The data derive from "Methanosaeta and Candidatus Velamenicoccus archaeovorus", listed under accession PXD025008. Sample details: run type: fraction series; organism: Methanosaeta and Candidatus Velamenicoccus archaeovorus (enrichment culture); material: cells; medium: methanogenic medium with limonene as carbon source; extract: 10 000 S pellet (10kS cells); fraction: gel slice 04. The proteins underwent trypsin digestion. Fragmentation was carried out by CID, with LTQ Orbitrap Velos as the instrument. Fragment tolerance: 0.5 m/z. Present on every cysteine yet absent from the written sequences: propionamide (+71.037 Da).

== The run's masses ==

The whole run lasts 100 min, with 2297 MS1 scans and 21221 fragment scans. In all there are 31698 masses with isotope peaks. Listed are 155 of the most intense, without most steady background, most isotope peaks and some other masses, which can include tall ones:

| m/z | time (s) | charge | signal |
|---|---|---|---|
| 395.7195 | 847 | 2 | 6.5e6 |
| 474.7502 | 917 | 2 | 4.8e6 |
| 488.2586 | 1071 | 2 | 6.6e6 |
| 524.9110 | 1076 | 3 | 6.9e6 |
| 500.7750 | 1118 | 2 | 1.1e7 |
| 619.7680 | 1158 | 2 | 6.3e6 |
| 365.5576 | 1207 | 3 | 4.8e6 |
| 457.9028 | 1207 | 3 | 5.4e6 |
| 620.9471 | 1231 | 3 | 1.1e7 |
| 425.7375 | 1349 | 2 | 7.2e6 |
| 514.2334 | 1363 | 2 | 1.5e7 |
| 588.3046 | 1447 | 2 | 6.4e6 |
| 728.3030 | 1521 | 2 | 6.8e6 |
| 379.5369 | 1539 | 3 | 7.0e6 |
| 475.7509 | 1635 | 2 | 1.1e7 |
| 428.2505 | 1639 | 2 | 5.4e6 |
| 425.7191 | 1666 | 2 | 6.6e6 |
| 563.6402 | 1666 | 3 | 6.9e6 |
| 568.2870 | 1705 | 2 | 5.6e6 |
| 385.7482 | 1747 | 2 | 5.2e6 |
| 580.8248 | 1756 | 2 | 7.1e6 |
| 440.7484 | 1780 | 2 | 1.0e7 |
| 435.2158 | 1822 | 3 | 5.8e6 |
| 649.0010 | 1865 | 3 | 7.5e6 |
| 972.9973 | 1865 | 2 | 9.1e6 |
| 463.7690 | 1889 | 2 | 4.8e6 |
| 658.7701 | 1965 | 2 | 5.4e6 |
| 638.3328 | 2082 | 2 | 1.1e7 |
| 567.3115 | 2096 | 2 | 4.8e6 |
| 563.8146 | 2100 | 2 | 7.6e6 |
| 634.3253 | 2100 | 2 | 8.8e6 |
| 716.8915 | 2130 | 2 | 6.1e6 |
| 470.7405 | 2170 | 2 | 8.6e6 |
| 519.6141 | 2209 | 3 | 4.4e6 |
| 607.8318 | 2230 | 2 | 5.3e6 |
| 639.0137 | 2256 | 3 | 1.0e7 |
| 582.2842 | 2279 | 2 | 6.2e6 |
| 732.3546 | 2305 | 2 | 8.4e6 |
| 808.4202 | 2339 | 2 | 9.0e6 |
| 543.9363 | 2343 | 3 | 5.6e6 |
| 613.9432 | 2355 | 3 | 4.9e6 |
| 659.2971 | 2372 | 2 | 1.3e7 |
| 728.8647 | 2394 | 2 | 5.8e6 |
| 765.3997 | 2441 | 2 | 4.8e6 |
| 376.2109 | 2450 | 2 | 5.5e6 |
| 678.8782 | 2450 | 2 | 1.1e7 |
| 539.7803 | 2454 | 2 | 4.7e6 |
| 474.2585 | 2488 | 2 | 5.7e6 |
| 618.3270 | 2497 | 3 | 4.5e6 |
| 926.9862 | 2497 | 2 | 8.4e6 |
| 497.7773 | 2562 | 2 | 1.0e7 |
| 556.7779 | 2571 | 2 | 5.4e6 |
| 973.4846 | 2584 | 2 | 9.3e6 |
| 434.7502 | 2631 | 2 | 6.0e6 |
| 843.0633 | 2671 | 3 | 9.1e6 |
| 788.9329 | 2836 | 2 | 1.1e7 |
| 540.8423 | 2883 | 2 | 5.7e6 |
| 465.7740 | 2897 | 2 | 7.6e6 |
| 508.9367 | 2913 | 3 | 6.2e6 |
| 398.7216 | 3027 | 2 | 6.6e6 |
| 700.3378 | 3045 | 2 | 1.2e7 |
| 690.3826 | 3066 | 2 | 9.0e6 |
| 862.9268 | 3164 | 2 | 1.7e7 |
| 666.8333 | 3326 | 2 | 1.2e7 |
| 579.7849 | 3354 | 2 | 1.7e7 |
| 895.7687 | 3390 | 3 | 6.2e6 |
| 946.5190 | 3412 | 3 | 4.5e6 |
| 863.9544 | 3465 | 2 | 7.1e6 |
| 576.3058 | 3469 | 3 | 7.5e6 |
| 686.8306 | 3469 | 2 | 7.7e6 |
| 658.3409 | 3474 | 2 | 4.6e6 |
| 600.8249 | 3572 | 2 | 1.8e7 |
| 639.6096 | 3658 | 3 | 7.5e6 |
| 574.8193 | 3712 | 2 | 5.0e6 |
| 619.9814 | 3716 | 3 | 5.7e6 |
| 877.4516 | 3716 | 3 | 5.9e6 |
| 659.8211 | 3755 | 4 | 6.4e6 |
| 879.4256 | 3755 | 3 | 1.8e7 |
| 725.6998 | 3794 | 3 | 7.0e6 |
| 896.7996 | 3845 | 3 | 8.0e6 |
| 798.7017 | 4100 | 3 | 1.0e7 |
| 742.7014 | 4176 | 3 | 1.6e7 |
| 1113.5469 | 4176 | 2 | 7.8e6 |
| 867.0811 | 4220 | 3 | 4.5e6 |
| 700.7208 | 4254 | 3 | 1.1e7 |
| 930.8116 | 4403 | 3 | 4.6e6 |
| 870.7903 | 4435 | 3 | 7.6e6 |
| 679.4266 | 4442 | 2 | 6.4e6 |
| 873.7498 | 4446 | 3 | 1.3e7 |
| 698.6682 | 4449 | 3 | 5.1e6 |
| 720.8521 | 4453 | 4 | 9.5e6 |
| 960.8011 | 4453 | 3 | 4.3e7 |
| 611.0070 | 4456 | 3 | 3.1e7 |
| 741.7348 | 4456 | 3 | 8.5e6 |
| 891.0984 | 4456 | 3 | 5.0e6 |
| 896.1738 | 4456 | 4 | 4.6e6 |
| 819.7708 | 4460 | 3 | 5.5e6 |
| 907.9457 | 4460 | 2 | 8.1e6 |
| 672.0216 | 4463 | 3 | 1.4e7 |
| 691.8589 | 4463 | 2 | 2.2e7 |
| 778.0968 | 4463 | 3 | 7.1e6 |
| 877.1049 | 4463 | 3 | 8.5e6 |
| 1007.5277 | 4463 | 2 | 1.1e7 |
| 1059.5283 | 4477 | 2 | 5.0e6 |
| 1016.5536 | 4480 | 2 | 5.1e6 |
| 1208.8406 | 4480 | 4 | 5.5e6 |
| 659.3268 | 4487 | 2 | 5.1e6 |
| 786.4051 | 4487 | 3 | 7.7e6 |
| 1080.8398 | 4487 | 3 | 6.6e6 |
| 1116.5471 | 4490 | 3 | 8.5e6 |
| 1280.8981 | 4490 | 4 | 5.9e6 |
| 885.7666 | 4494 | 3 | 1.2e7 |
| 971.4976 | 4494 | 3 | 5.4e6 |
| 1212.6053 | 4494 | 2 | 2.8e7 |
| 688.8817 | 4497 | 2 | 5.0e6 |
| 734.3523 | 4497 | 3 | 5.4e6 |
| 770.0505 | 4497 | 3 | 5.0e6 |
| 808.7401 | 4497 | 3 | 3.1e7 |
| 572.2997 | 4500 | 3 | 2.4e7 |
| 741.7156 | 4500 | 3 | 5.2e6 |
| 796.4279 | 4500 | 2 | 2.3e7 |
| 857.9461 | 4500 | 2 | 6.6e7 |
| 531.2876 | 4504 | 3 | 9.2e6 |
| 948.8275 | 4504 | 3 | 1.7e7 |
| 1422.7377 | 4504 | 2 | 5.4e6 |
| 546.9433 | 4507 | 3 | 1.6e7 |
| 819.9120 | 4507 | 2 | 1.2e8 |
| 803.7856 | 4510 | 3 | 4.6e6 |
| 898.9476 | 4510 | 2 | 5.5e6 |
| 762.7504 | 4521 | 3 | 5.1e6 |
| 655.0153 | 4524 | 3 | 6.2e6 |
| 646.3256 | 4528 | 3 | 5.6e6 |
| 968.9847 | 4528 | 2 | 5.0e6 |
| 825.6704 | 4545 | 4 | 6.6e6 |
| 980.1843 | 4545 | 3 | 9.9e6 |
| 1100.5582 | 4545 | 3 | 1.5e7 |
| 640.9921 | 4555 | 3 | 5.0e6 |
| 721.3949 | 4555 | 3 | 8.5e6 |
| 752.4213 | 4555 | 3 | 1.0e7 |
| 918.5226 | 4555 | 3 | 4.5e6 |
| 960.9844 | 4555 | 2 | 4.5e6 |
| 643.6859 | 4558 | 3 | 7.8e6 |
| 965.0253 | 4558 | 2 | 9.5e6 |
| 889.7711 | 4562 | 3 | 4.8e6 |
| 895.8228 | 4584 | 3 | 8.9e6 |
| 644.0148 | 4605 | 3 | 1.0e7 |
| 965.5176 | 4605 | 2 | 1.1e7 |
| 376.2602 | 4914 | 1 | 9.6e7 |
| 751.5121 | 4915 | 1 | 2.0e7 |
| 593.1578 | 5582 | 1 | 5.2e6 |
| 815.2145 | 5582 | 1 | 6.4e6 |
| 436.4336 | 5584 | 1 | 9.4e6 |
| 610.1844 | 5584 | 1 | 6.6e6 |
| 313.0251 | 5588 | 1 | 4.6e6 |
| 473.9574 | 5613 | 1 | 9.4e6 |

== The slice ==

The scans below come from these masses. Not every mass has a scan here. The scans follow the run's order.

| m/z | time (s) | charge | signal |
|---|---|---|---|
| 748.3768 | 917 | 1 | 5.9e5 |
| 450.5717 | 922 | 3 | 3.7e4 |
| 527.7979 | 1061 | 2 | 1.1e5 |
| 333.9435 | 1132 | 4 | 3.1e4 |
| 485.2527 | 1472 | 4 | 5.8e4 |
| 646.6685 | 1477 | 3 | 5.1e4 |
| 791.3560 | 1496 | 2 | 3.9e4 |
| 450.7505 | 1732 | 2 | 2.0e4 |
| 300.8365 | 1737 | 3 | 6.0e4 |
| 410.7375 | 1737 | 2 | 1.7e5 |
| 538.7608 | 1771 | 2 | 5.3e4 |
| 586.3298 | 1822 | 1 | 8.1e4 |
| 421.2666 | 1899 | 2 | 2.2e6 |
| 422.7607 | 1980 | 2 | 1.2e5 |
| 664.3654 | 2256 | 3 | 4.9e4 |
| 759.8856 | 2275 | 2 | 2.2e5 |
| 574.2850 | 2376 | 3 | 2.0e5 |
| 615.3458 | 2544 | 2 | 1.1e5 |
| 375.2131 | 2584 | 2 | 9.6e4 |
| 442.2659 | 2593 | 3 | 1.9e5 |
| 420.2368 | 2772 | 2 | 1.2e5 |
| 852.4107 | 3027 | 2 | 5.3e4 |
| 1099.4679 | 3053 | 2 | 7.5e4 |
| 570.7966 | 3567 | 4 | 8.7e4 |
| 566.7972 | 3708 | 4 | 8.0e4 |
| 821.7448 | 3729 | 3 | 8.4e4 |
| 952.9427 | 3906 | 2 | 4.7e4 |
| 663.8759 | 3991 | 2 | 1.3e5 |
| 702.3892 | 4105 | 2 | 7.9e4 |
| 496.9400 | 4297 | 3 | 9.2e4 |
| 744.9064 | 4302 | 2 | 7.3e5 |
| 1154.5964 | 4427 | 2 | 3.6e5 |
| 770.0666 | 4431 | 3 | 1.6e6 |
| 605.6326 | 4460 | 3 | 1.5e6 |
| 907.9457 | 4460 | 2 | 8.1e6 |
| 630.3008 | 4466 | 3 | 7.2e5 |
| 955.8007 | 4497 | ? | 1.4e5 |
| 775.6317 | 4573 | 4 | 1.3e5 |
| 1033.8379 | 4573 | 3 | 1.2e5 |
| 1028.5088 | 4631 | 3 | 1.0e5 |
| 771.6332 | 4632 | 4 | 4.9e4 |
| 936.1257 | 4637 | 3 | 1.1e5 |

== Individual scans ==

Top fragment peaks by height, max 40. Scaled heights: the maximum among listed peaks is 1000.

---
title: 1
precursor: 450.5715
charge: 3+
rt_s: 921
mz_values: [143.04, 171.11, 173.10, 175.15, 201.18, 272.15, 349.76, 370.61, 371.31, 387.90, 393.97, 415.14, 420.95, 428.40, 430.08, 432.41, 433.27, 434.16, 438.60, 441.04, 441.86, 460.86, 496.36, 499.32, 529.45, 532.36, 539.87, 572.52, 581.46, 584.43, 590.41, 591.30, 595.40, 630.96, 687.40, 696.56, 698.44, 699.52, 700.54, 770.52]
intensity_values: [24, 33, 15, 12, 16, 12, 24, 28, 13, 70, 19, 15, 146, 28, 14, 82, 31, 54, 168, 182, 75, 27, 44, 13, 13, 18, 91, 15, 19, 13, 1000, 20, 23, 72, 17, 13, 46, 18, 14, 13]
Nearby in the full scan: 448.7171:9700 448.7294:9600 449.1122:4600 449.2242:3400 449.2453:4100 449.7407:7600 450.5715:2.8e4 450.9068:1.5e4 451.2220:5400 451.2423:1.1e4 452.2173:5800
Best hit: AVTSASTSLGDGRK
P(correct): 90%
Peaks accounted for:
143.04 → a2
171.11 → b2
420.95 → y13-H2O+++
438.60 → b10++
460.86 → y9++
539.87 → y11++
590.41 → y12++
630.96 → y13-H2O++

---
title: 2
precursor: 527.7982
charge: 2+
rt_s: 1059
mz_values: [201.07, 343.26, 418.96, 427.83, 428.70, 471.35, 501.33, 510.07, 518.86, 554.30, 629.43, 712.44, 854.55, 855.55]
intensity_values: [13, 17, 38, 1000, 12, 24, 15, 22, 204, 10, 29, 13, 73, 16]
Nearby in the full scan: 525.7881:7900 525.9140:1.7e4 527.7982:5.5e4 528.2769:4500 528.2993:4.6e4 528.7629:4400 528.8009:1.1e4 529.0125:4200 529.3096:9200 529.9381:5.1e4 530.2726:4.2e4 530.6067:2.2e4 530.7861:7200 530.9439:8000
Best hit: LSPQGAGTPVK
P(correct): 99%
Peaks accounted for:
343.26 → y3
418.96 → y9-H2O++
427.83 → y9++
471.35 → y10++
501.33 → y5
518.86 → precursor-H2O++
629.43 → y7
712.44 → b8
854.55 → y9
855.55 → y9 isotope

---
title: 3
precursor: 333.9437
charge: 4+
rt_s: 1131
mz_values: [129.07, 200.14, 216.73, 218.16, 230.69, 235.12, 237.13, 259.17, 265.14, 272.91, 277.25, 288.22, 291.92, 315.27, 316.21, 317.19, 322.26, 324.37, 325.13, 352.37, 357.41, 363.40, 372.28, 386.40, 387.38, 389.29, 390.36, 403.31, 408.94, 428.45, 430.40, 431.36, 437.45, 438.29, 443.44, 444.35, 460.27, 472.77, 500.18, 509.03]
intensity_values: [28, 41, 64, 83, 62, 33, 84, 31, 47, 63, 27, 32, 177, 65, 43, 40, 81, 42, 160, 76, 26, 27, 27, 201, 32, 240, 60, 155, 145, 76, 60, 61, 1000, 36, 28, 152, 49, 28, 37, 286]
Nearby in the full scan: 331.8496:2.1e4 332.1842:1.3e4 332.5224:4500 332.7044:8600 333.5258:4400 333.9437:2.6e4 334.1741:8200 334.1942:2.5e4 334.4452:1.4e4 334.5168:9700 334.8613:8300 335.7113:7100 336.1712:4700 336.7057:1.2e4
Best hit: KYPAGLKEEVAK
P(correct): 99%
Peaks accounted for:
218.16 → y2
291.92 → y8+++ or b2
389.29 → b3
390.36 → b3 isotope
408.94 → y7++
437.45 → y8++
444.35 → b8++
460.27 → b4
509.03 → b9++

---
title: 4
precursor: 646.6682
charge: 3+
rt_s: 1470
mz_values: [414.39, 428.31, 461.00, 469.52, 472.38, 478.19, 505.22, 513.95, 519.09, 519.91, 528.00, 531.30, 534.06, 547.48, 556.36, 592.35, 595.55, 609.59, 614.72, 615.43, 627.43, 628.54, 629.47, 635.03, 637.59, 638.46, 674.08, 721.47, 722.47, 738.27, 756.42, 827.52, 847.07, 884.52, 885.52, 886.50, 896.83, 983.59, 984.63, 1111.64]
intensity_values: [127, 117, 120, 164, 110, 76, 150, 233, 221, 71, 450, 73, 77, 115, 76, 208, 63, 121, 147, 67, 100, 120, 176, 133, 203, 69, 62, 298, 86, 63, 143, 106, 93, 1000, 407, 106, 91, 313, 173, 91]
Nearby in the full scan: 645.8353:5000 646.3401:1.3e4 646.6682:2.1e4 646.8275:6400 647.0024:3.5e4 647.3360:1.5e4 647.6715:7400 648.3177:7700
Best hit: VRGDKAEAQVYESTTGVK
P(correct): 99%
Peaks accounted for:
414.39 → b8++
428.31 → b4
469.52 → b9-H2O++
478.19 → b9++
505.22 → y5
519.09 → b10-H2O++
528.00 → b10++
547.48 → y10-H2O++
592.35 → y6
609.59 → b11++
627.43 → b6
674.08 → b12++
721.47 → y7
722.47 → y7 isotope
827.52 → b8
847.07 → b16++
884.52 → y8
885.52 → y8 isotope
896.83 → b17++
983.59 → y9
984.63 → y9 isotope
1111.64 → y10

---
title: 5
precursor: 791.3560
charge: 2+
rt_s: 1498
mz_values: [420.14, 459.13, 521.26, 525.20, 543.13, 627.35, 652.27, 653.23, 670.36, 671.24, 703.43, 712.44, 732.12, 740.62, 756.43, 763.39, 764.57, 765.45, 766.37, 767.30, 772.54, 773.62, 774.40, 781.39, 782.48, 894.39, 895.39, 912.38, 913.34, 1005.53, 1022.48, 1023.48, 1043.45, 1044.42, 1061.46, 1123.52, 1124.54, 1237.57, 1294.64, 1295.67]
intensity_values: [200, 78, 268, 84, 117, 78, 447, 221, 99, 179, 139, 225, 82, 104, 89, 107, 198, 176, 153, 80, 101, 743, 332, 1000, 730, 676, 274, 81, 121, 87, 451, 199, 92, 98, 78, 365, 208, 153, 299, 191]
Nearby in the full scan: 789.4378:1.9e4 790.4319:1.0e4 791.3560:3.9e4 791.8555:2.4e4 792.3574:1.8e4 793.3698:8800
Best hit: TGEGNTQIEMTSADK
P(correct): 99%
Peaks accounted for:
420.14 → y4
459.13 → b5
521.26 → y5
543.13 → b6-NH3
652.27 → y6
653.23 → y6 isotope
670.36 → b7-H2O
671.24 → b7-NH3
703.43 → y13-H2O++
712.44 → y13++
763.39 → y7-H2O
781.39 → y7
894.39 → y8
895.39 → y8 isotope
912.38 → b9-H2O
913.34 → b9-NH3
1005.53 → y9-NH3
1022.48 → y9
1023.48 → y9 isotope
1043.45 → b10-H2O
1044.42 → b10-NH3
1061.46 → b10
1123.52 → y10
1124.54 → y10 isotope
1237.57 → y11
1294.64 → y12
1295.67 → y12 isotope

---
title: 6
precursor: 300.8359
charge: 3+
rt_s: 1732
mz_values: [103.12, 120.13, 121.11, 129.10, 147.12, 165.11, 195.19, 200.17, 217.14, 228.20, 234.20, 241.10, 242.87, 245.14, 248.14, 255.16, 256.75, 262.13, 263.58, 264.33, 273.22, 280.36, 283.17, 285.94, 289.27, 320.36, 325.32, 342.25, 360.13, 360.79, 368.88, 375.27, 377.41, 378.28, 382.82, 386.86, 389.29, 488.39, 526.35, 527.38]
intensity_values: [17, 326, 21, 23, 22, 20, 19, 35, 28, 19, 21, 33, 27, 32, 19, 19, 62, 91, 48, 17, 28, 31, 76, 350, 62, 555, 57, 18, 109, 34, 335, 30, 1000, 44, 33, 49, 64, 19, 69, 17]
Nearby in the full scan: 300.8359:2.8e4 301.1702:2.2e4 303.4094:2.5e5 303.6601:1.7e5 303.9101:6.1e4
Best hit: FNIHLEK
P(correct): 98%
Peaks accounted for:
120.13 → immonium F
129.10 → y1-H2O
147.12 → y1
234.20 → a2
245.14 → b2-NH3
256.75 → b4++
262.13 → b2
320.36 → y5++
375.27 → b3
377.41 → y6++
389.29 → y3
526.35 → y4
527.38 → y4 isotope

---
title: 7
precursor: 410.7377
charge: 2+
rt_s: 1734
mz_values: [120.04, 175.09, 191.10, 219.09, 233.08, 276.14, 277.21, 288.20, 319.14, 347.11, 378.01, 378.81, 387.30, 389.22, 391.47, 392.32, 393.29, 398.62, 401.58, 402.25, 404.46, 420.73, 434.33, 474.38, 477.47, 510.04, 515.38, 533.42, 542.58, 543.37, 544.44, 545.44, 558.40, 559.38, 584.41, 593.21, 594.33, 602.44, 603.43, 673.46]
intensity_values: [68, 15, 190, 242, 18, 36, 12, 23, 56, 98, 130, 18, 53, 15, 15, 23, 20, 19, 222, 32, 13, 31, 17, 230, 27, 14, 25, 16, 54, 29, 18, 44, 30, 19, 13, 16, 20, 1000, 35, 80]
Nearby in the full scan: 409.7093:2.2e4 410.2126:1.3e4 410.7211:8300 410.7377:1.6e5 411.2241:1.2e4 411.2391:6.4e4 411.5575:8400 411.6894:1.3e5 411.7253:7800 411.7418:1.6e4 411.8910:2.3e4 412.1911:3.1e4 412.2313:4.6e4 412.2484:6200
Best hit: FAGASVLR
P(correct): 99%
Peaks accounted for:
191.10 → a2
219.09 → b2
276.14 → b3
288.20 → y2
319.14 → a4
347.11 → b4
387.30 → y3
401.58 → precursor-H2O++
474.38 → y4
515.38 → b6-H2O
545.44 → y5
602.44 → y6
603.43 → y6 isotope
673.46 → y7

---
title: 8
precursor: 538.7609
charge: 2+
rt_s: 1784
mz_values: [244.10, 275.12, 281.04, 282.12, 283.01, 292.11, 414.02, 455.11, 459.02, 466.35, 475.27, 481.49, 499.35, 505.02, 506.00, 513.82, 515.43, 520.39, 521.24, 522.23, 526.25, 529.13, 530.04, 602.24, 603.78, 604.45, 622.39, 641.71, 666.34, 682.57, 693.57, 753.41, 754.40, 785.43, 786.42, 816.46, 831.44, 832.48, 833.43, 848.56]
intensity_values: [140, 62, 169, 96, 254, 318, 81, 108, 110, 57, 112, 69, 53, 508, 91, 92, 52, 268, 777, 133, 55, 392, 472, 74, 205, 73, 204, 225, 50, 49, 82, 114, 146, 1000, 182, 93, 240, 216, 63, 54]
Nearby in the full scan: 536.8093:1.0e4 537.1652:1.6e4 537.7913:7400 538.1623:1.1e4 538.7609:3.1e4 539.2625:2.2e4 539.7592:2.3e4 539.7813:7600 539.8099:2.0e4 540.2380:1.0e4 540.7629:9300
Best hit: YQYFTQAR
P(correct): 99%
Peaks accounted for:
275.12 → b2-NH3
292.11 → b2
455.11 → b3
475.27 → y4
530.04 → precursor-H2O++
602.24 → b4
604.45 → y5-H2O
622.39 → y5
785.43 → y6
786.42 → y6 isotope
831.44 → b6

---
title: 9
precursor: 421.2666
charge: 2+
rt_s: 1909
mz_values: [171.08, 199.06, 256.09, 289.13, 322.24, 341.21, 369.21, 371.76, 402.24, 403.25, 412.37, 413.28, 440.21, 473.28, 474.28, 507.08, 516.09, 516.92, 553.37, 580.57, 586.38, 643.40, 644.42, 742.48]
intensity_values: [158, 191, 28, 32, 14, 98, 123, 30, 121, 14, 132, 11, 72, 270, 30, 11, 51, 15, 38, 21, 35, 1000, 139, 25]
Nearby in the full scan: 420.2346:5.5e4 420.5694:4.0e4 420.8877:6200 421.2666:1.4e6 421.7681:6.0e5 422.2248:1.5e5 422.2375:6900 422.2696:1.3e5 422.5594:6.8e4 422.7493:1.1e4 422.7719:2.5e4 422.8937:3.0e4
Best hit: VVGLALNR
P(correct): 99%
Peaks accounted for:
171.08 → a2
199.06 → b2
256.09 → b3
289.13 → y2
341.21 → a4
369.21 → b4
371.76 → y7++
402.24 → y3
403.25 → y3 isotope
412.37 → precursor-H2O++
440.21 → b5
473.28 → y4
474.28 → y4 isotope
553.37 → b6
586.38 → y5
643.40 → y6
644.42 → y6 isotope
742.48 → y7

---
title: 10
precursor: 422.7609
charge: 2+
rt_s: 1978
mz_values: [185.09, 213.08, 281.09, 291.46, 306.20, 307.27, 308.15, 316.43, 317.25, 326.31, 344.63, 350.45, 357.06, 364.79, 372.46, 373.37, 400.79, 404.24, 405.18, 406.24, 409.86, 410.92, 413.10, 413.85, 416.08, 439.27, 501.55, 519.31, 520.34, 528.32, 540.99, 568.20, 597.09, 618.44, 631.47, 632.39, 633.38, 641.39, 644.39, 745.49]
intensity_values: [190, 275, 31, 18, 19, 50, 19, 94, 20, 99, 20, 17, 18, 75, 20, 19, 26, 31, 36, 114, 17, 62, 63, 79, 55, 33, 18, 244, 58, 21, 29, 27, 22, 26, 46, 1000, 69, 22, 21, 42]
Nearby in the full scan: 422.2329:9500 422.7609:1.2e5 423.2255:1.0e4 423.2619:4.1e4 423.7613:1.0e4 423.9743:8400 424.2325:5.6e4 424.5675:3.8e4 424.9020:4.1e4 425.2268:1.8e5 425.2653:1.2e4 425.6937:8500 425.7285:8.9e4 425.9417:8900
Best hit: VLILSDGK
P(correct): 99%
Peaks accounted for:
185.09 → a2
213.08 → b2
326.31 → b3
406.24 → y4
413.85 → precursor-H2O++
439.27 → b4
519.31 → y5
520.34 → y5 isotope
632.39 → y6
633.38 → y6 isotope
641.39 → b6
745.49 → y7

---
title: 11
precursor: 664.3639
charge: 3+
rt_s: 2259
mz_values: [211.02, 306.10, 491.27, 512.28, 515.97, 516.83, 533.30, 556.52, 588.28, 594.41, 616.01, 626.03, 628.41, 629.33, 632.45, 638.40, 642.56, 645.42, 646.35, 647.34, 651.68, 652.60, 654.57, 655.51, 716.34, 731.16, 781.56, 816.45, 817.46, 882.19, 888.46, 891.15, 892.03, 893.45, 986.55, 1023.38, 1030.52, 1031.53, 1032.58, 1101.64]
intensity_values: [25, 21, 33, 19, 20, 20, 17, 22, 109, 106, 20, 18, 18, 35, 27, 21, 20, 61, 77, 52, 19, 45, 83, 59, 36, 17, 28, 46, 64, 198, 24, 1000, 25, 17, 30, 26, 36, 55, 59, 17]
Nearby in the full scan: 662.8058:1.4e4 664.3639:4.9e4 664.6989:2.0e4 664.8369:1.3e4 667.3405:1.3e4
Best hit: PLPLKPNVDEATANTPSVK
P(correct): 99%
Peaks accounted for:
211.02 → b2
588.28 → b11++ or y17-H2O+++
594.41 → y17+++
638.40 → b12++
645.42 → y6
646.35 → b6
716.34 → y7
781.56 → b15++
817.46 → y8
882.19 → y17-H2O++
888.46 → y9
891.15 → y17++

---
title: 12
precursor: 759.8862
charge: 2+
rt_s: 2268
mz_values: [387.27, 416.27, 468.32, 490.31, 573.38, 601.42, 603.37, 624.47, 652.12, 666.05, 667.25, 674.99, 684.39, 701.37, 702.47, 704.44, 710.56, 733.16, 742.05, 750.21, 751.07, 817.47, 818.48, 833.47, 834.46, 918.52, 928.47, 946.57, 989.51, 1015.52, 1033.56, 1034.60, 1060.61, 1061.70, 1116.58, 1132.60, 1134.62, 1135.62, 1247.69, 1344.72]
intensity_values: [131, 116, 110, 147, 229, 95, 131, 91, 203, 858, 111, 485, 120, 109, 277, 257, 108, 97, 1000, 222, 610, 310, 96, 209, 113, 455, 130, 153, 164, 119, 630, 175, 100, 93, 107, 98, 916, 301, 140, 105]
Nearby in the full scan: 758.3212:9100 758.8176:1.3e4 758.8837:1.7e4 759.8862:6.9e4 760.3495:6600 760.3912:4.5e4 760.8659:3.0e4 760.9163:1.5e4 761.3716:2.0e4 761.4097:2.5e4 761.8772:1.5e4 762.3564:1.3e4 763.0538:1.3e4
Best hit: VATLTDTDEGEIVR
P(correct): 99%
Peaks accounted for:
387.27 → y3
468.32 → b5-H2O
573.38 → y5
601.42 → b6
624.47 → y11++
666.05 → y12-H2O++
674.99 → y12++
684.39 → b7-H2O
701.37 → y13-H2O++
702.47 → y6 or b7
710.56 → y13++
751.07 → precursor-H2O++
817.47 → y7
818.48 → y7 isotope
918.52 → y8
928.47 → b9-H2O
946.57 → b9
1015.52 → y9-H2O
1033.56 → y9
1034.60 → y9 isotope
1116.58 → y10-H2O
1132.60 → b11
1134.62 → y10
1135.62 → y10 isotope
1247.69 → y11
1344.72 → b13

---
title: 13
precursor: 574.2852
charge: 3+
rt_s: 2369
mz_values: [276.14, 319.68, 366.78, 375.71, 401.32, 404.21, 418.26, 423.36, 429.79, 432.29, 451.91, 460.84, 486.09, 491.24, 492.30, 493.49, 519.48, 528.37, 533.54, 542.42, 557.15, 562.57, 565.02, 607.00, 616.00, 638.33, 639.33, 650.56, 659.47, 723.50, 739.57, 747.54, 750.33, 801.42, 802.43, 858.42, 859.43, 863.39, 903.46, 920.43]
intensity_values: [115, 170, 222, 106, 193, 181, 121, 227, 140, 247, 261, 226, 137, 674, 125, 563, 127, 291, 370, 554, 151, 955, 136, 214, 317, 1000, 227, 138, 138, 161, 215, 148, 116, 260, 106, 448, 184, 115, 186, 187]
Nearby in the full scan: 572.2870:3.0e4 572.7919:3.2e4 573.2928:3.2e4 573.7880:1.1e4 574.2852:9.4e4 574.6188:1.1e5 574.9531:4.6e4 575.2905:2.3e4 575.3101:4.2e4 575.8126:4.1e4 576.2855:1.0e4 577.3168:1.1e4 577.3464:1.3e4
Best hit: QVGHNVDIGYFSQTR
P(correct): 99%
Peaks accounted for:
276.14 → y2
319.68 → y5++
366.78 → b7-H2O++
375.71 → b7++
401.32 → y6++
404.21 → y3
423.36 → b8-H2O++
429.79 → y7++
432.29 → b8++
451.91 → b9-H2O++
460.84 → b9++
491.24 → y4
492.30 → y4 isotope
542.42 → b10++
607.00 → b11-H2O++
616.00 → b11++
638.33 → y5
639.33 → y5 isotope
650.56 → y11++ or b12-H2O++
659.47 → b12++
723.50 → b13++
747.54 → y13++
750.33 → b7
801.42 → y6
802.43 → y6 isotope
858.42 → y7
859.43 → y7 isotope
863.39 → b8
920.43 → b9

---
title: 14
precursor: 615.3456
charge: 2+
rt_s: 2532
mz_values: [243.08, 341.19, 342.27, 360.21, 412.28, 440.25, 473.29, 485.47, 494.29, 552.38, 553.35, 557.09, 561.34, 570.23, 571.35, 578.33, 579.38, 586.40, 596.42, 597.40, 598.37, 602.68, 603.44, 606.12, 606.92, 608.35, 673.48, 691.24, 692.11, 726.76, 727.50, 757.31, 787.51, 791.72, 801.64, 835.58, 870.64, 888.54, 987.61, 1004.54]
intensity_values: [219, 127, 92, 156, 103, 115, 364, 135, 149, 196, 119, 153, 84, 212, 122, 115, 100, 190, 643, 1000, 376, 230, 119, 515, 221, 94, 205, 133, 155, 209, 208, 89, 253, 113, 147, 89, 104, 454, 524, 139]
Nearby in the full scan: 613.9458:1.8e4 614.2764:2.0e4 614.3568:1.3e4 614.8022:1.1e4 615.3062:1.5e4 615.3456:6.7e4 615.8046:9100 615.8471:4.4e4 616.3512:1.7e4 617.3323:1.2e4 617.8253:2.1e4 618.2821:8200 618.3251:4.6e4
Best hit: IEVTNSILNAR
P(correct): 99%
Peaks accounted for:
243.08 → b2
360.21 → y3
473.29 → y4
494.29 → y9++
586.40 → y5
606.12 → precursor-H2O++
673.48 → y6
757.31 → b7
787.51 → y7
888.54 → y8
987.61 → y9

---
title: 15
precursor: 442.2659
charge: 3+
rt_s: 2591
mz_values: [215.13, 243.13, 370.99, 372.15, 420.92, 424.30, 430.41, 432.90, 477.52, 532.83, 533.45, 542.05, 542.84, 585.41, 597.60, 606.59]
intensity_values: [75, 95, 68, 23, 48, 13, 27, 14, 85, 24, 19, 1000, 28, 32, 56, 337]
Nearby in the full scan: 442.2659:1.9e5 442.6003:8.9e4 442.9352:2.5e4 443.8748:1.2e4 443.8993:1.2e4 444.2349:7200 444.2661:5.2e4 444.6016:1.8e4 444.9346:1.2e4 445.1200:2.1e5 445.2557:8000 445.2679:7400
Best hit: LEELVRPIIDK
P(correct): 99%
Peaks accounted for:
215.13 → a2
243.13 → b2
420.92 → y7++
477.52 → y8++
542.05 → y9++
585.41 → y5
606.59 → y10++

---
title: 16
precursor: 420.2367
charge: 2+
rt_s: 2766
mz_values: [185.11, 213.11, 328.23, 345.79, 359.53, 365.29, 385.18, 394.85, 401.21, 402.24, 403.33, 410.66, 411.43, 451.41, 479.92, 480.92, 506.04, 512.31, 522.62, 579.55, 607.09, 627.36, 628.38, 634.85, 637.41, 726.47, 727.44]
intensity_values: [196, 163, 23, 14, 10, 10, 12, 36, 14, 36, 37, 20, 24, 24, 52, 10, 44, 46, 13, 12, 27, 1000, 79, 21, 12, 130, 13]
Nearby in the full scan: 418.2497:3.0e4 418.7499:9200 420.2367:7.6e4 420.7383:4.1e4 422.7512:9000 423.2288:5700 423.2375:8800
Best hit: IVDFAFK
P(correct): 99%
Peaks accounted for:
185.11 → a2
213.11 → b2
328.23 → b3
365.29 → y3
411.43 → precursor-H2O++
512.31 → y4
627.36 → y5
628.38 → y5 isotope
726.47 → y6
727.44 → y6 isotope

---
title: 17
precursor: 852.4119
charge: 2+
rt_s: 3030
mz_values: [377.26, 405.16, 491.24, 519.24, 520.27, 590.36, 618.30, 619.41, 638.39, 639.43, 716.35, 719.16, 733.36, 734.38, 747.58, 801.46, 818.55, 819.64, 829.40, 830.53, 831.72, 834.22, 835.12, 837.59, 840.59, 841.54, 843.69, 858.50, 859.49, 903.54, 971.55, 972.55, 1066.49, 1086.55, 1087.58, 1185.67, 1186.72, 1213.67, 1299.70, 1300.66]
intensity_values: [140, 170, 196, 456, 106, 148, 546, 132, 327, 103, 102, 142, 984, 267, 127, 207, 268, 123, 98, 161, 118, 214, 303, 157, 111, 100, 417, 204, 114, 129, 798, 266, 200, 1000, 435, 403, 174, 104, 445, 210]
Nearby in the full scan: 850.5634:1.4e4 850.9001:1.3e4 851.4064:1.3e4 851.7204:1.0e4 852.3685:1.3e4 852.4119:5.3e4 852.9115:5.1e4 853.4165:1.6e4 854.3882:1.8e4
Relative to scan 13, this peptide measures about 17.02 Da lighter. Shared peaks include scan 13's y5, y6, y7 and y13++. Moved by the same mass: scan 13's b7 to 733.36, b9 to 903.54.
Best hit: [Gln->pyro-Glu]-QVGHNVDIGYFSQTR
P(correct): 99%
Peaks accounted for:
377.26 → a4
405.16 → b4
491.24 → y4 or a5
519.24 → b5
520.27 → b5 isotope
590.36 → a6
618.30 → b6
619.41 → b6 isotope
638.39 → y5
639.43 → y5 isotope
716.35 → b7-NH3
719.16 → y12++
733.36 → b7
734.38 → b7 isotope
747.58 → y13++
801.46 → y6
829.40 → b8-NH3
843.69 → precursor-H2O++
858.50 → y7
859.49 → y7 isotope
903.54 → b9
971.55 → y8
972.55 → y8 isotope
1066.49 → b10
1086.55 → y9
1087.58 → y9 isotope
1185.67 → y10
1186.72 → y10 isotope
1213.67 → b11
1299.70 → y11
1300.66 → b12

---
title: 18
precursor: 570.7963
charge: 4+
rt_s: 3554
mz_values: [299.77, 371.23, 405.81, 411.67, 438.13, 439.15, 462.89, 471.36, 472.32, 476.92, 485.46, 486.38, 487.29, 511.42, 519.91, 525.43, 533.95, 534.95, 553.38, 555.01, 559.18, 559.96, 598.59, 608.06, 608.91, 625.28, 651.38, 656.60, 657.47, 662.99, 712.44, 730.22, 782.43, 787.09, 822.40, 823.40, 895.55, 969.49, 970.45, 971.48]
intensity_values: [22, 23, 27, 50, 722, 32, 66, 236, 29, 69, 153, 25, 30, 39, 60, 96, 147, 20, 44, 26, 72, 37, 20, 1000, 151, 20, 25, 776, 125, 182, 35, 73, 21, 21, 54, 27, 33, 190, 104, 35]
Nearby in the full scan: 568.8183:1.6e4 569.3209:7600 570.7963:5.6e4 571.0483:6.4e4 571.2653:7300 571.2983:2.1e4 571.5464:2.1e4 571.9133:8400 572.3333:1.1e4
Best hit: FM[Oxidation]LHYNFPPFSVGEVKPVR
P(correct): 99%
Peaks accounted for:
299.77 → y5++
371.23 → y3
411.67 → b6++
438.13 → y12+++
485.46 → b7++
533.95 → b8++
598.59 → y5
608.06 → y11++
656.60 → y12++
662.99 → y17+++
730.22 → y13++
787.09 → y14++
822.40 → b6
823.40 → b6 isotope
969.49 → b7

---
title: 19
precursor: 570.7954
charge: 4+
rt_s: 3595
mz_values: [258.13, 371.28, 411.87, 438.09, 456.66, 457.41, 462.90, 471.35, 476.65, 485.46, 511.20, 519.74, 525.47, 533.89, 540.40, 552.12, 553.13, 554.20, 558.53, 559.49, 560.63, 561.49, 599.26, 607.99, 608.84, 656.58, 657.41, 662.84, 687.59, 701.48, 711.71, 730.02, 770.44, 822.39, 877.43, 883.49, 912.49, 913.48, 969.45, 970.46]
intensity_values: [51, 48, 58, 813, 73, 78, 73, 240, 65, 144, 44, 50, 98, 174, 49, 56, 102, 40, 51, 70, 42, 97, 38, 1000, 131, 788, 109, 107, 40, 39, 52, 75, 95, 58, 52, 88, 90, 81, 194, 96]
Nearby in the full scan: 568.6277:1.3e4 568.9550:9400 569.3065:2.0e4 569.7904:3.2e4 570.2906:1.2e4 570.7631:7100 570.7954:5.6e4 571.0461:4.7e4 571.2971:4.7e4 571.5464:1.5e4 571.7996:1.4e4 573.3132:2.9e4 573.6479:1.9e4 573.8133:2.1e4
The same precursor as scan 18. The peaks in common include scan 18's b7++, b8++, y3, y11++, y12++, y12+++, y13++ and y17+++.
Best hit: FM[Oxidation]LHYNFPPFSVGEVKPVR
P(correct): 99%
Peaks accounted for:
371.28 → y3
411.87 → b6++
438.09 → y12+++
485.46 → b7++
533.89 → b8++
559.49 → y10++
607.99 → y11++
656.58 → y12++
662.84 → y17+++
730.02 → y13++
822.39 → b6
883.49 → y8
969.45 → b7

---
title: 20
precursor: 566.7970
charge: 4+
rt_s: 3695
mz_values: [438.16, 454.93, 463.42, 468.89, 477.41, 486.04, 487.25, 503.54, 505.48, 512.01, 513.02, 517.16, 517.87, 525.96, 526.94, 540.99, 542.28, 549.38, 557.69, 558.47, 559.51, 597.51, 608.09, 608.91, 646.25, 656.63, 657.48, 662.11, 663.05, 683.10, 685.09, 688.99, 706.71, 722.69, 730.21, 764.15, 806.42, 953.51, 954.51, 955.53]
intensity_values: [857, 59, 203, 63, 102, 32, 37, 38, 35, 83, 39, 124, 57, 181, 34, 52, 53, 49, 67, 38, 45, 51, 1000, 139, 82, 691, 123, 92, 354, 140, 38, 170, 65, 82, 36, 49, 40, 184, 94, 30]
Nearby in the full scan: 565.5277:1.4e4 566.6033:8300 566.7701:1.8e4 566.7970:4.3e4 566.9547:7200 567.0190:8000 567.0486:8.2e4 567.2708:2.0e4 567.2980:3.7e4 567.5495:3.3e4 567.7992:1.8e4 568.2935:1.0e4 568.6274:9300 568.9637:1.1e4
Compared with scan 19, this peptide measures about 15.99 Da lighter. Shared peaks include scan 19's y10++, y11++, y12++, y12+++, y13++ and y17+++. Shifted by that mass, divided by the ion's charge: that scan's b6 to 806.42, b7 to 953.51, b8++ to 525.96.
Best hit: FMLHYNFPPFSVGEVKPVR
P(correct): 90%
Peaks accounted for:
438.16 → y12+++
477.41 → b7++ or y9-NH3++
486.04 → y9++
525.96 → b8++
559.51 → y10++
608.09 → y11++
656.63 → y12++
663.05 → y17+++
730.21 → y13++
806.42 → b6
953.51 → b7
954.51 → b7 isotope

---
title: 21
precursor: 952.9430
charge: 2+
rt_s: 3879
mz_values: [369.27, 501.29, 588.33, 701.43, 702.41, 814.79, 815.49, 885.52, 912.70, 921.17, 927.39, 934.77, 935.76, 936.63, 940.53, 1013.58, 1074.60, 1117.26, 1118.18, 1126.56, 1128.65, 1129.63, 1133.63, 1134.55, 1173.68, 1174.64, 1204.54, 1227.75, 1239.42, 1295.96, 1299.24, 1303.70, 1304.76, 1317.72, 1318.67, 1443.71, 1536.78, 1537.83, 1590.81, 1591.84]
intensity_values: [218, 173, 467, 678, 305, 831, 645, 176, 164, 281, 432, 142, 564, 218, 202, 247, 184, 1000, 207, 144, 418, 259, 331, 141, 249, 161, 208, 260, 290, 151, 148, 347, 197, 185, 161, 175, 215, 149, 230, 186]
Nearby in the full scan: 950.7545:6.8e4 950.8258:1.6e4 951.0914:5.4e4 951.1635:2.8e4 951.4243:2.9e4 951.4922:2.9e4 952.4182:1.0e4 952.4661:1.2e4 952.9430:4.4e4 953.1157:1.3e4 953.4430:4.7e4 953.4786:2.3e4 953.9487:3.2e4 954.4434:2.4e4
Best hit: WQM[Oxidation]TDVDQAILSYYR
P(correct): 99%
Peaks accounted for:
501.29 → y3
588.33 → y4
701.43 → y5
702.41 → y5 isotope
885.52 → y7
1013.58 → y8
1128.65 → y9
1129.63 → y9 isotope
1204.54 → b10
1227.75 → y10
1317.72 → b11
1318.67 → b11 isotope
1443.71 → y12
1590.81 → y13
1591.84 → y13 isotope

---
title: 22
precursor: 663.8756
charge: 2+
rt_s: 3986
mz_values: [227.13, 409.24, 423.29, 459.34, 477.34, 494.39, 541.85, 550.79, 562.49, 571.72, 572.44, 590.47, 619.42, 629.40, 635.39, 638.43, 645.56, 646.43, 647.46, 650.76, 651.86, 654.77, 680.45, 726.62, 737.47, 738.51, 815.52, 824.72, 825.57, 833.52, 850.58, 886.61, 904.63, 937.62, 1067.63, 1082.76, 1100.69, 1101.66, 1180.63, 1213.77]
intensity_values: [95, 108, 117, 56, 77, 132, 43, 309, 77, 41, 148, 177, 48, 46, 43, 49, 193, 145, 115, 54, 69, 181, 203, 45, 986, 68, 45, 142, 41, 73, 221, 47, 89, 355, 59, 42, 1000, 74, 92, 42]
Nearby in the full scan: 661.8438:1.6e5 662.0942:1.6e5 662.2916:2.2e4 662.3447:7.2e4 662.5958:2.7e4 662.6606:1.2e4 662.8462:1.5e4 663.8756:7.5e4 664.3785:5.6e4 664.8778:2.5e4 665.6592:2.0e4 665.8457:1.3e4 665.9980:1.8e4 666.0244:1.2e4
Best hit: ILYSLGWAYLK
P(correct): 99%
Peaks accounted for:
227.13 → b2
423.29 → y3
459.34 → b4-H2O
494.39 → y4
541.85 → y9-H2O++
550.79 → y9++
562.49 → a5
572.44 → b5-H2O
590.47 → b5
619.42 → a6
629.40 → b6-H2O
647.46 → b6
654.77 → precursor-H2O++
680.45 → y5
737.47 → y6
738.51 → y6 isotope
815.52 → b7-H2O
850.58 → y7
886.61 → b8-H2O
904.63 → b8
937.62 → y8
1067.63 → b9
1082.76 → y9-H2O
1100.69 → y9
1101.66 → y9 isotope
1180.63 → b10
1213.77 → y10

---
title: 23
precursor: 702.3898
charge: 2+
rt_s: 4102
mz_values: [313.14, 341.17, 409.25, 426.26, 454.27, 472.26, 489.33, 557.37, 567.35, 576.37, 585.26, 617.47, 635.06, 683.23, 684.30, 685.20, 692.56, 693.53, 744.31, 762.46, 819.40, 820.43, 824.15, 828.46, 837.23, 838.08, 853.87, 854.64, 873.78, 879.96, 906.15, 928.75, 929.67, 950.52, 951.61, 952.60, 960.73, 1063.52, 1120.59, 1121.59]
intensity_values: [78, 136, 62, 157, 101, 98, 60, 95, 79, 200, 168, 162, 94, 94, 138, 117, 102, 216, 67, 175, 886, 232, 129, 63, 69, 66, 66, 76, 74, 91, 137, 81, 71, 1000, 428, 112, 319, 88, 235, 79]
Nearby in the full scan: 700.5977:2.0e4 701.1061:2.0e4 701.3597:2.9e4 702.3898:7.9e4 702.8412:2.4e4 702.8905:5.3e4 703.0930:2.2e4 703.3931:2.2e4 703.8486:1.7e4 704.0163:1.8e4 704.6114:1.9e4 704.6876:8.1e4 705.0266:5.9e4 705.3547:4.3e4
Best hit: IGLGIMGWSSALAK
P(correct): 99%
Peaks accounted for:
341.17 → b4
426.26 → a5
454.27 → b5
472.26 → y5-NH3
489.33 → y5
557.37 → a6
567.35 → b6-H2O
576.37 → y6
585.26 → b6
617.47 → y12++
693.53 → precursor-H2O++
744.31 → y7-H2O
762.46 → y7
819.40 → y8
820.43 → y8 isotope
828.46 → b8
950.52 → y9
951.61 → y9 isotope
1063.52 → y10
1120.59 → y11
1121.59 → y11 isotope

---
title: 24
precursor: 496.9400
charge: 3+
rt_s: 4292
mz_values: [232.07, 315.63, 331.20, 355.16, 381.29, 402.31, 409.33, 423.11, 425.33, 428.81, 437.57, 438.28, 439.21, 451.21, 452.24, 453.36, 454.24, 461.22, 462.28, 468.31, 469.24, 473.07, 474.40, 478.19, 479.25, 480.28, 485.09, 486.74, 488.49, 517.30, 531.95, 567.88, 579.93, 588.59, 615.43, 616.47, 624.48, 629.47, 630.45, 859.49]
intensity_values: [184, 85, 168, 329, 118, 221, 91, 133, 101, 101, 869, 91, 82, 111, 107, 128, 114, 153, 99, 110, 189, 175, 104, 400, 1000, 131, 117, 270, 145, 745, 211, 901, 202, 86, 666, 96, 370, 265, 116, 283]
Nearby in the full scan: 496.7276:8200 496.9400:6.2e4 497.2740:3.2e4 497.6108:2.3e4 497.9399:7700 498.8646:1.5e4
Best hit: GAIIFIDEIDAVGR
P(correct): 99%
Peaks accounted for:
232.07 → y2
331.20 → y3
355.16 → b4
402.31 → y4
437.57 → y8++
486.74 → b9++
517.30 → y5
567.88 → y10++
579.93 → b11++
615.43 → b6
616.47 → b6 isotope
624.48 → y11++
629.47 → b12++
859.49 → b8

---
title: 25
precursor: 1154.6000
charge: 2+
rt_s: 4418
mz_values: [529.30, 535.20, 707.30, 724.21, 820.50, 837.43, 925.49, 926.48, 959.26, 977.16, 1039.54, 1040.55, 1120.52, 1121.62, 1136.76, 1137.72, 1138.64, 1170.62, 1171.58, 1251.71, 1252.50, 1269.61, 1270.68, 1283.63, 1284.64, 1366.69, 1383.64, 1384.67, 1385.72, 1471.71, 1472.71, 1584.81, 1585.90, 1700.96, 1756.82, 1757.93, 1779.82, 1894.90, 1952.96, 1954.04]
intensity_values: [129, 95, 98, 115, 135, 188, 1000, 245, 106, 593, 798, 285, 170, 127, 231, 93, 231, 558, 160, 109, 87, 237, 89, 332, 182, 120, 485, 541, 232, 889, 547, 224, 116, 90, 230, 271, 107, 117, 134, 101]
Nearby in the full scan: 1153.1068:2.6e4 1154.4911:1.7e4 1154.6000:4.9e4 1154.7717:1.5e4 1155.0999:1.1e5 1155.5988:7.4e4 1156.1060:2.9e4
Best hit: ALGNPVGDISTLMNPEAVDGIPK
P(correct): 99%
Peaks accounted for:
529.30 → y5
535.20 → b6-NH3
707.30 → b8-NH3
724.21 → b8
820.50 → b9-NH3
837.43 → b9
925.49 → y9
926.48 → y9 isotope
977.16 → y19++
1039.54 → y10
1040.55 → y10 isotope
1120.52 → b12-H2O
1121.62 → b12-H2O isotope
1138.64 → b12
1170.62 → y11
1171.58 → y11 isotope
1251.71 → b13-H2O
1269.61 → b13
1270.68 → b13 isotope
1283.63 → y12
1284.64 → y12 isotope
1366.69 → b14-NH3 or y13-H2O
1383.64 → b14
1384.67 → y13
1385.72 → y13 isotope
1471.71 → y14
1472.71 → y14 isotope
1584.81 → y15
1585.90 → y15 isotope
1756.82 → y17
1757.93 → y17 isotope
1779.82 → b18
1894.90 → b19
1952.96 → y19
1954.04 → y19 isotope

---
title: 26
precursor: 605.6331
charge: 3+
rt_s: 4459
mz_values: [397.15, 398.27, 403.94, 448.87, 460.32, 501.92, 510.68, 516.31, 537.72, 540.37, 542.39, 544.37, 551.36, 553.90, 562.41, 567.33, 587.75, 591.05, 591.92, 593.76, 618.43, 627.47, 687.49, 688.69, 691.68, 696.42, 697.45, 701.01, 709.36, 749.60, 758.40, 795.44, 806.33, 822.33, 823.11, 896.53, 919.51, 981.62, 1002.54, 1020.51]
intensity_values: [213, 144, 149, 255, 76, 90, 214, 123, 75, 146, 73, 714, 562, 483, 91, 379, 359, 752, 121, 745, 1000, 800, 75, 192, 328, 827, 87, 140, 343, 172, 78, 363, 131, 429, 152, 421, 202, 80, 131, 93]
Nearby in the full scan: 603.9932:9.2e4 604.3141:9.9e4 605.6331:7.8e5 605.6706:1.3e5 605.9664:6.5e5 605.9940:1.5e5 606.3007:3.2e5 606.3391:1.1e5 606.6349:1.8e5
Best hit: EGIDFFPLTVEYQEK
P(correct): 99%
Peaks accounted for:
397.15 → b4-H2O
403.94 → b7++
448.87 → y7++
460.32 → b8++
501.92 → b9-H2O++
510.68 → b9++
551.36 → b10-H2O++
553.90 → y9++
562.41 → b5
567.33 → y4
627.47 → y10++
696.42 → y5
697.45 → y5 isotope
701.01 → y11++
709.36 → b6
749.60 → y12-H2O++
758.40 → y12++
795.44 → y6
806.33 → b7
896.53 → y7
919.51 → b8
1002.54 → b9-H2O
1020.51 → b9

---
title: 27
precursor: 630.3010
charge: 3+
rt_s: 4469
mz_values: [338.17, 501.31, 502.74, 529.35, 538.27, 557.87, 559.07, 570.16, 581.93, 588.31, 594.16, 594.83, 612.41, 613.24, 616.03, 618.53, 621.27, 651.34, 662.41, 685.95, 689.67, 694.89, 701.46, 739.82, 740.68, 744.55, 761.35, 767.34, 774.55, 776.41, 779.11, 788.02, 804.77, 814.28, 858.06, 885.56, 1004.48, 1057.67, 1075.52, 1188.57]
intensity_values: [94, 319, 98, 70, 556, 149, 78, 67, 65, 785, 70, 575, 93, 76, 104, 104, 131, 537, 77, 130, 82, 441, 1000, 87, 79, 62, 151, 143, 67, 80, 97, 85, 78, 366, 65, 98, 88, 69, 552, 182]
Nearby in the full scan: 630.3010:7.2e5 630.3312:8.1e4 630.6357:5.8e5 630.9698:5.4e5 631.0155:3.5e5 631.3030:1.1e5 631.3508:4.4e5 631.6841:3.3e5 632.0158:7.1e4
Compared with scan 21, this peptide measures about 15.99 Da lighter. The peaks in common include that scan's y3, y4, y5 and y7. Moved by the same mass: scan 21's b10 to 1188.57.
Best hit: WQMTDVDQAILSYYR
P(correct): 99%
Peaks accounted for:
338.17 → y2
501.31 → y3
502.74 → b8++
538.27 → b9++
588.31 → y4
594.83 → b10++
651.34 → b11++
662.41 → b5
685.95 → b12-H2O++
694.89 → b12++
701.46 → y5
761.35 → b6
767.34 → b13-H2O++
776.41 → b13++
779.11 → y13-H2O++
788.02 → y13++
858.06 → b14++
885.56 → y7
1004.48 → b8
1075.52 → b9
1188.57 → b10

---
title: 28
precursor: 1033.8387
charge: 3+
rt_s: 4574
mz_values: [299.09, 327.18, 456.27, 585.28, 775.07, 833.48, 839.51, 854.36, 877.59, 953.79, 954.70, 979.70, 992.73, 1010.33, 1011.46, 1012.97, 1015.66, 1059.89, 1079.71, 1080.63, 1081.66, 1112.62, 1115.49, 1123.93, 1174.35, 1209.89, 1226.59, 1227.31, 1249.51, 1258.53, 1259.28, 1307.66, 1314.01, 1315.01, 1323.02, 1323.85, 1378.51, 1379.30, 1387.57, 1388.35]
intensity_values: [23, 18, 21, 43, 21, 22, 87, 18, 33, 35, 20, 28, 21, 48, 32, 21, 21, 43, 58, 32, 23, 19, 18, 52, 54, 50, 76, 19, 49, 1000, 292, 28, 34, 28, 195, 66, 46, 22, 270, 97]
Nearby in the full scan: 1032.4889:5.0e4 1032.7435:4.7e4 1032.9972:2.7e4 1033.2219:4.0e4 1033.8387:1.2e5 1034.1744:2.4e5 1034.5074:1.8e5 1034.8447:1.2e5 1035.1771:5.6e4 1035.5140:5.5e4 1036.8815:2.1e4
Best hit: YYEEPATQVLDEIIKDISDM[Oxidation]DIEVVR
P(correct): 99%
Peaks accounted for:
327.18 → b2
456.27 → b3
585.28 → b4
775.07 → y13++
839.51 → y22+++
854.36 → b7
877.59 → y7
953.79 → y16++
979.70 → y25+++
992.73 → y8
1010.33 → y17++
1059.89 → y18++
1079.71 → y9
1080.63 → y9 isotope
1123.93 → y19++
1174.35 → y20++
1209.89 → y21++
1258.53 → y22++
1307.66 → y11
1323.02 → y23++
1387.57 → y24++

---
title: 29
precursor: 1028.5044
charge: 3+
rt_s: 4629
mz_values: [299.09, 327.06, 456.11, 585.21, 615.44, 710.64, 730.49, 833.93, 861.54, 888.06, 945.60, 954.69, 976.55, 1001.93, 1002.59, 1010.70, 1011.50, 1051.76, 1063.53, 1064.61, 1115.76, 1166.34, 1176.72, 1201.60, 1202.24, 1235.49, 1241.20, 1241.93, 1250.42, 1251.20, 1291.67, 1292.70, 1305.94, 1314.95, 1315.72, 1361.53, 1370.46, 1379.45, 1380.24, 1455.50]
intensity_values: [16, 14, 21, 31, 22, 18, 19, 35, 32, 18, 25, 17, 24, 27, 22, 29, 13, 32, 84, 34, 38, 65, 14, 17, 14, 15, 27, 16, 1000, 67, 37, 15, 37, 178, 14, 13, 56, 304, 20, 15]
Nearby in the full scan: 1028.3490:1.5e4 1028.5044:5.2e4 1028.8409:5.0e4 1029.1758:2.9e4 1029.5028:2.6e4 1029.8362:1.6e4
Compared with scan 28, the neutral mass is about 16.00 Da lighter. The peaks in common include scan 28's b3 and b4. Shifted by that mass, divided by the ion's charge: scan 28's y7 to 861.54, y8 to 976.55, y9 to 1063.53, y18++ to 1051.76, y19++ to 1115.76.
Best hit: YYEEPATQVLDEIIKDISDMDIEVVR
P(correct): 99%
Peaks accounted for:
456.11 → b3
585.21 → b4
615.44 → y5
730.49 → y6
833.93 → y22+++
861.54 → y7
976.55 → y8
1051.76 → y18++
1063.53 → y9
1064.61 → y9 isotope
1115.76 → y19++
1166.34 → y20++
1241.20 → y22-H2O++
1250.42 → y22++
1305.94 → y23-H2O++
1314.95 → y23++
1370.46 → y24-H2O++
1379.45 → y24++

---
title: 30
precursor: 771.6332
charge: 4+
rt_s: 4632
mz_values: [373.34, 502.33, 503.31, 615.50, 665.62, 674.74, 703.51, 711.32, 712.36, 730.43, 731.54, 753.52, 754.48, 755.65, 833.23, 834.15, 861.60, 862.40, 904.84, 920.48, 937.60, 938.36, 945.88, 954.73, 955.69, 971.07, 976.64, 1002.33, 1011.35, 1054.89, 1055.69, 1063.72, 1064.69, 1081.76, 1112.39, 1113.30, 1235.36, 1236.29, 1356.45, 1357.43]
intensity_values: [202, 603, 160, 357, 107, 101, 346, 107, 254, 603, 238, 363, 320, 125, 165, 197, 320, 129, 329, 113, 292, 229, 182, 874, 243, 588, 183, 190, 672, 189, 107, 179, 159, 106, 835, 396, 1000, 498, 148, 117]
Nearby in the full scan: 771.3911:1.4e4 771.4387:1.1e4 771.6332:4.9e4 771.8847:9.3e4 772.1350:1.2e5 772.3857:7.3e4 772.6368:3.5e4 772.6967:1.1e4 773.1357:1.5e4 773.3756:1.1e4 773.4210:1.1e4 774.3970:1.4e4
Same neutral mass as scan 29, at another charge and at about the same time. Shared peaks include scan 29's y5, y6, y7, y8, y9 and y22+++.
Best hit: YYEEPATQVLDEIIKDISDMDIEVVR
P(correct): 90%
Peaks accounted for:
373.34 → y3
502.33 → y4
503.31 → y4 isotope
615.50 → y5
712.36 → y6-H2O
730.43 → y6
731.54 → y6 isotope
753.52 → b6
833.23 → b14++
834.15 → y22+++
861.60 → y7
862.40 → y7 isotope
945.88 → y16++ or b16-H2O++
954.73 → b16++
976.64 → y8
1002.33 → y17++ or b17-H2O++
1011.35 → b17++
1054.89 → b18++
1063.72 → y9
1081.76 → b9
1112.39 → b19++
1235.36 → b21++
1356.45 → b23++

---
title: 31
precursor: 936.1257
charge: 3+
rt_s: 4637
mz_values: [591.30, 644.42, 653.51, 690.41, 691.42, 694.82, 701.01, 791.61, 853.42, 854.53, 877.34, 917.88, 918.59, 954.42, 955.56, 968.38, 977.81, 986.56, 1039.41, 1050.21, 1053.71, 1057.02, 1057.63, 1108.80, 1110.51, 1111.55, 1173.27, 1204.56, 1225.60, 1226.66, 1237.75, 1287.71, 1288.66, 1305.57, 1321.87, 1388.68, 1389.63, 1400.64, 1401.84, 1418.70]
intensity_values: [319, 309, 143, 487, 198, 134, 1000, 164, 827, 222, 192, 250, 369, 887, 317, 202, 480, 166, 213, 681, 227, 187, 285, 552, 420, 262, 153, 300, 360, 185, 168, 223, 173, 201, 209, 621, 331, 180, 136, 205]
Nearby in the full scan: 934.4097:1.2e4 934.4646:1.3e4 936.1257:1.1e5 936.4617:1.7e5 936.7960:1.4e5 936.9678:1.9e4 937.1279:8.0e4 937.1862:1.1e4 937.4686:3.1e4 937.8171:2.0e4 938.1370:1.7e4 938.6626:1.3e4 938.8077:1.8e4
Best hit: EAGSTAVQELAFTIYDGITYVEEGIK as its M+2 isotope
P(correct): 60%
Peaks accounted for:
644.42 → b13-H2O++
653.51 → b13++
701.01 → b14-H2O++
791.61 → b15++
877.34 → b17++
968.38 → b10-H2O
986.56 → b10
1039.41 → b11-H2O
1057.02 → b20-H2O++
1057.63 → b11
1108.80 → y10
1204.56 → b12
1287.71 → b13-H2O
1288.66 → b13-H2O isotope
1305.57 → b13
1418.70 → b14

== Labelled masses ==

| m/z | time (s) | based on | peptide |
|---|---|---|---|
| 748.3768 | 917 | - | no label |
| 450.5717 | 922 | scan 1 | AVTSASTSLGDGRK |
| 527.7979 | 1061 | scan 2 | LSPQGAGTPVK |
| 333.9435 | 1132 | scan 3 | KYPAGLKEEVAK |
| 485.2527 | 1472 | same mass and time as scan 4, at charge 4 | VRGDKAEAQVYESTTGVK |
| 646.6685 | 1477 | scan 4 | VRGDKAEAQVYESTTGVK |
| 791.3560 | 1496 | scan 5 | TGEGNTQIEMTSADK |
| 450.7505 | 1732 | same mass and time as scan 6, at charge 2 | FNIHLEK |
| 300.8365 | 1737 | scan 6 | FNIHLEK |
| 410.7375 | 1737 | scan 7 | FAGASVLR |
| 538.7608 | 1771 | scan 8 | YQYFTQAR |
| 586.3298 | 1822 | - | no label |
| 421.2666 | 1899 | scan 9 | VVGLALNR |
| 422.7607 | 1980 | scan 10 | VLILSDGK |
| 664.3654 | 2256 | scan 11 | PLPLKPNVDEATANTPSVK |
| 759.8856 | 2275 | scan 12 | VATLTDTDEGEIVR |
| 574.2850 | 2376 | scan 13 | QVGHNVDIGYFSQTR |
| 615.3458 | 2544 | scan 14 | IEVTNSILNAR |
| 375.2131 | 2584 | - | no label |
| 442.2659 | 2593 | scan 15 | LEELVRPIIDK |
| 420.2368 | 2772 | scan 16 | IVDFAFK |
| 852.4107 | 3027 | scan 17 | [Gln->pyro-Glu]-QVGHNVDIGYFSQTR |
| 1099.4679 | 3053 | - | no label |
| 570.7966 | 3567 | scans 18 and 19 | FM[Oxidation]LHYNFPPFSVGEVKPVR |
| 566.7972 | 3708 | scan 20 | FMLHYNFPPFSVGEVKPVR |
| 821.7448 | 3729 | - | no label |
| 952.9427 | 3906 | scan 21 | WQM[Oxidation]TDVDQAILSYYR |
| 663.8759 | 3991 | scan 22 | ILYSLGWAYLK |
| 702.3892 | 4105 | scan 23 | IGLGIMGWSSALAK |
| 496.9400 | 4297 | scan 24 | GAIIFIDEIDAVGR |
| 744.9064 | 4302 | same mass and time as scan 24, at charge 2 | GAIIFIDEIDAVGR |
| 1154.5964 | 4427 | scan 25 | ALGNPVGDISTLMNPEAVDGIPK |
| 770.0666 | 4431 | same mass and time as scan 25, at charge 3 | ALGNPVGDISTLMNPEAVDGIPK |
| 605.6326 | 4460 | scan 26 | EGIDFFPLTVEYQEK |
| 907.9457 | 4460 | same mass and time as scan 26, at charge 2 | EGIDFFPLTVEYQEK |
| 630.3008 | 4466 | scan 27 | WQMTDVDQAILSYYR |
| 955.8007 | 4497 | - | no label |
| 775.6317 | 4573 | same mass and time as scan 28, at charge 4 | YYEEPATQVLDEIIKDISDM[Oxidation]DIEVVR |
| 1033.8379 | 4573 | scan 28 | YYEEPATQVLDEIIKDISDM[Oxidation]DIEVVR |
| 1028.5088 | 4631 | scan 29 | YYEEPATQVLDEIIKDISDMDIEVVR |
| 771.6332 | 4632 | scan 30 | YYEEPATQVLDEIIKDISDMDIEVVR |
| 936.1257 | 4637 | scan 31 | EAGSTAVQELAFTIYDGITYVEEGIK as its M+2 isotope (uncertain) |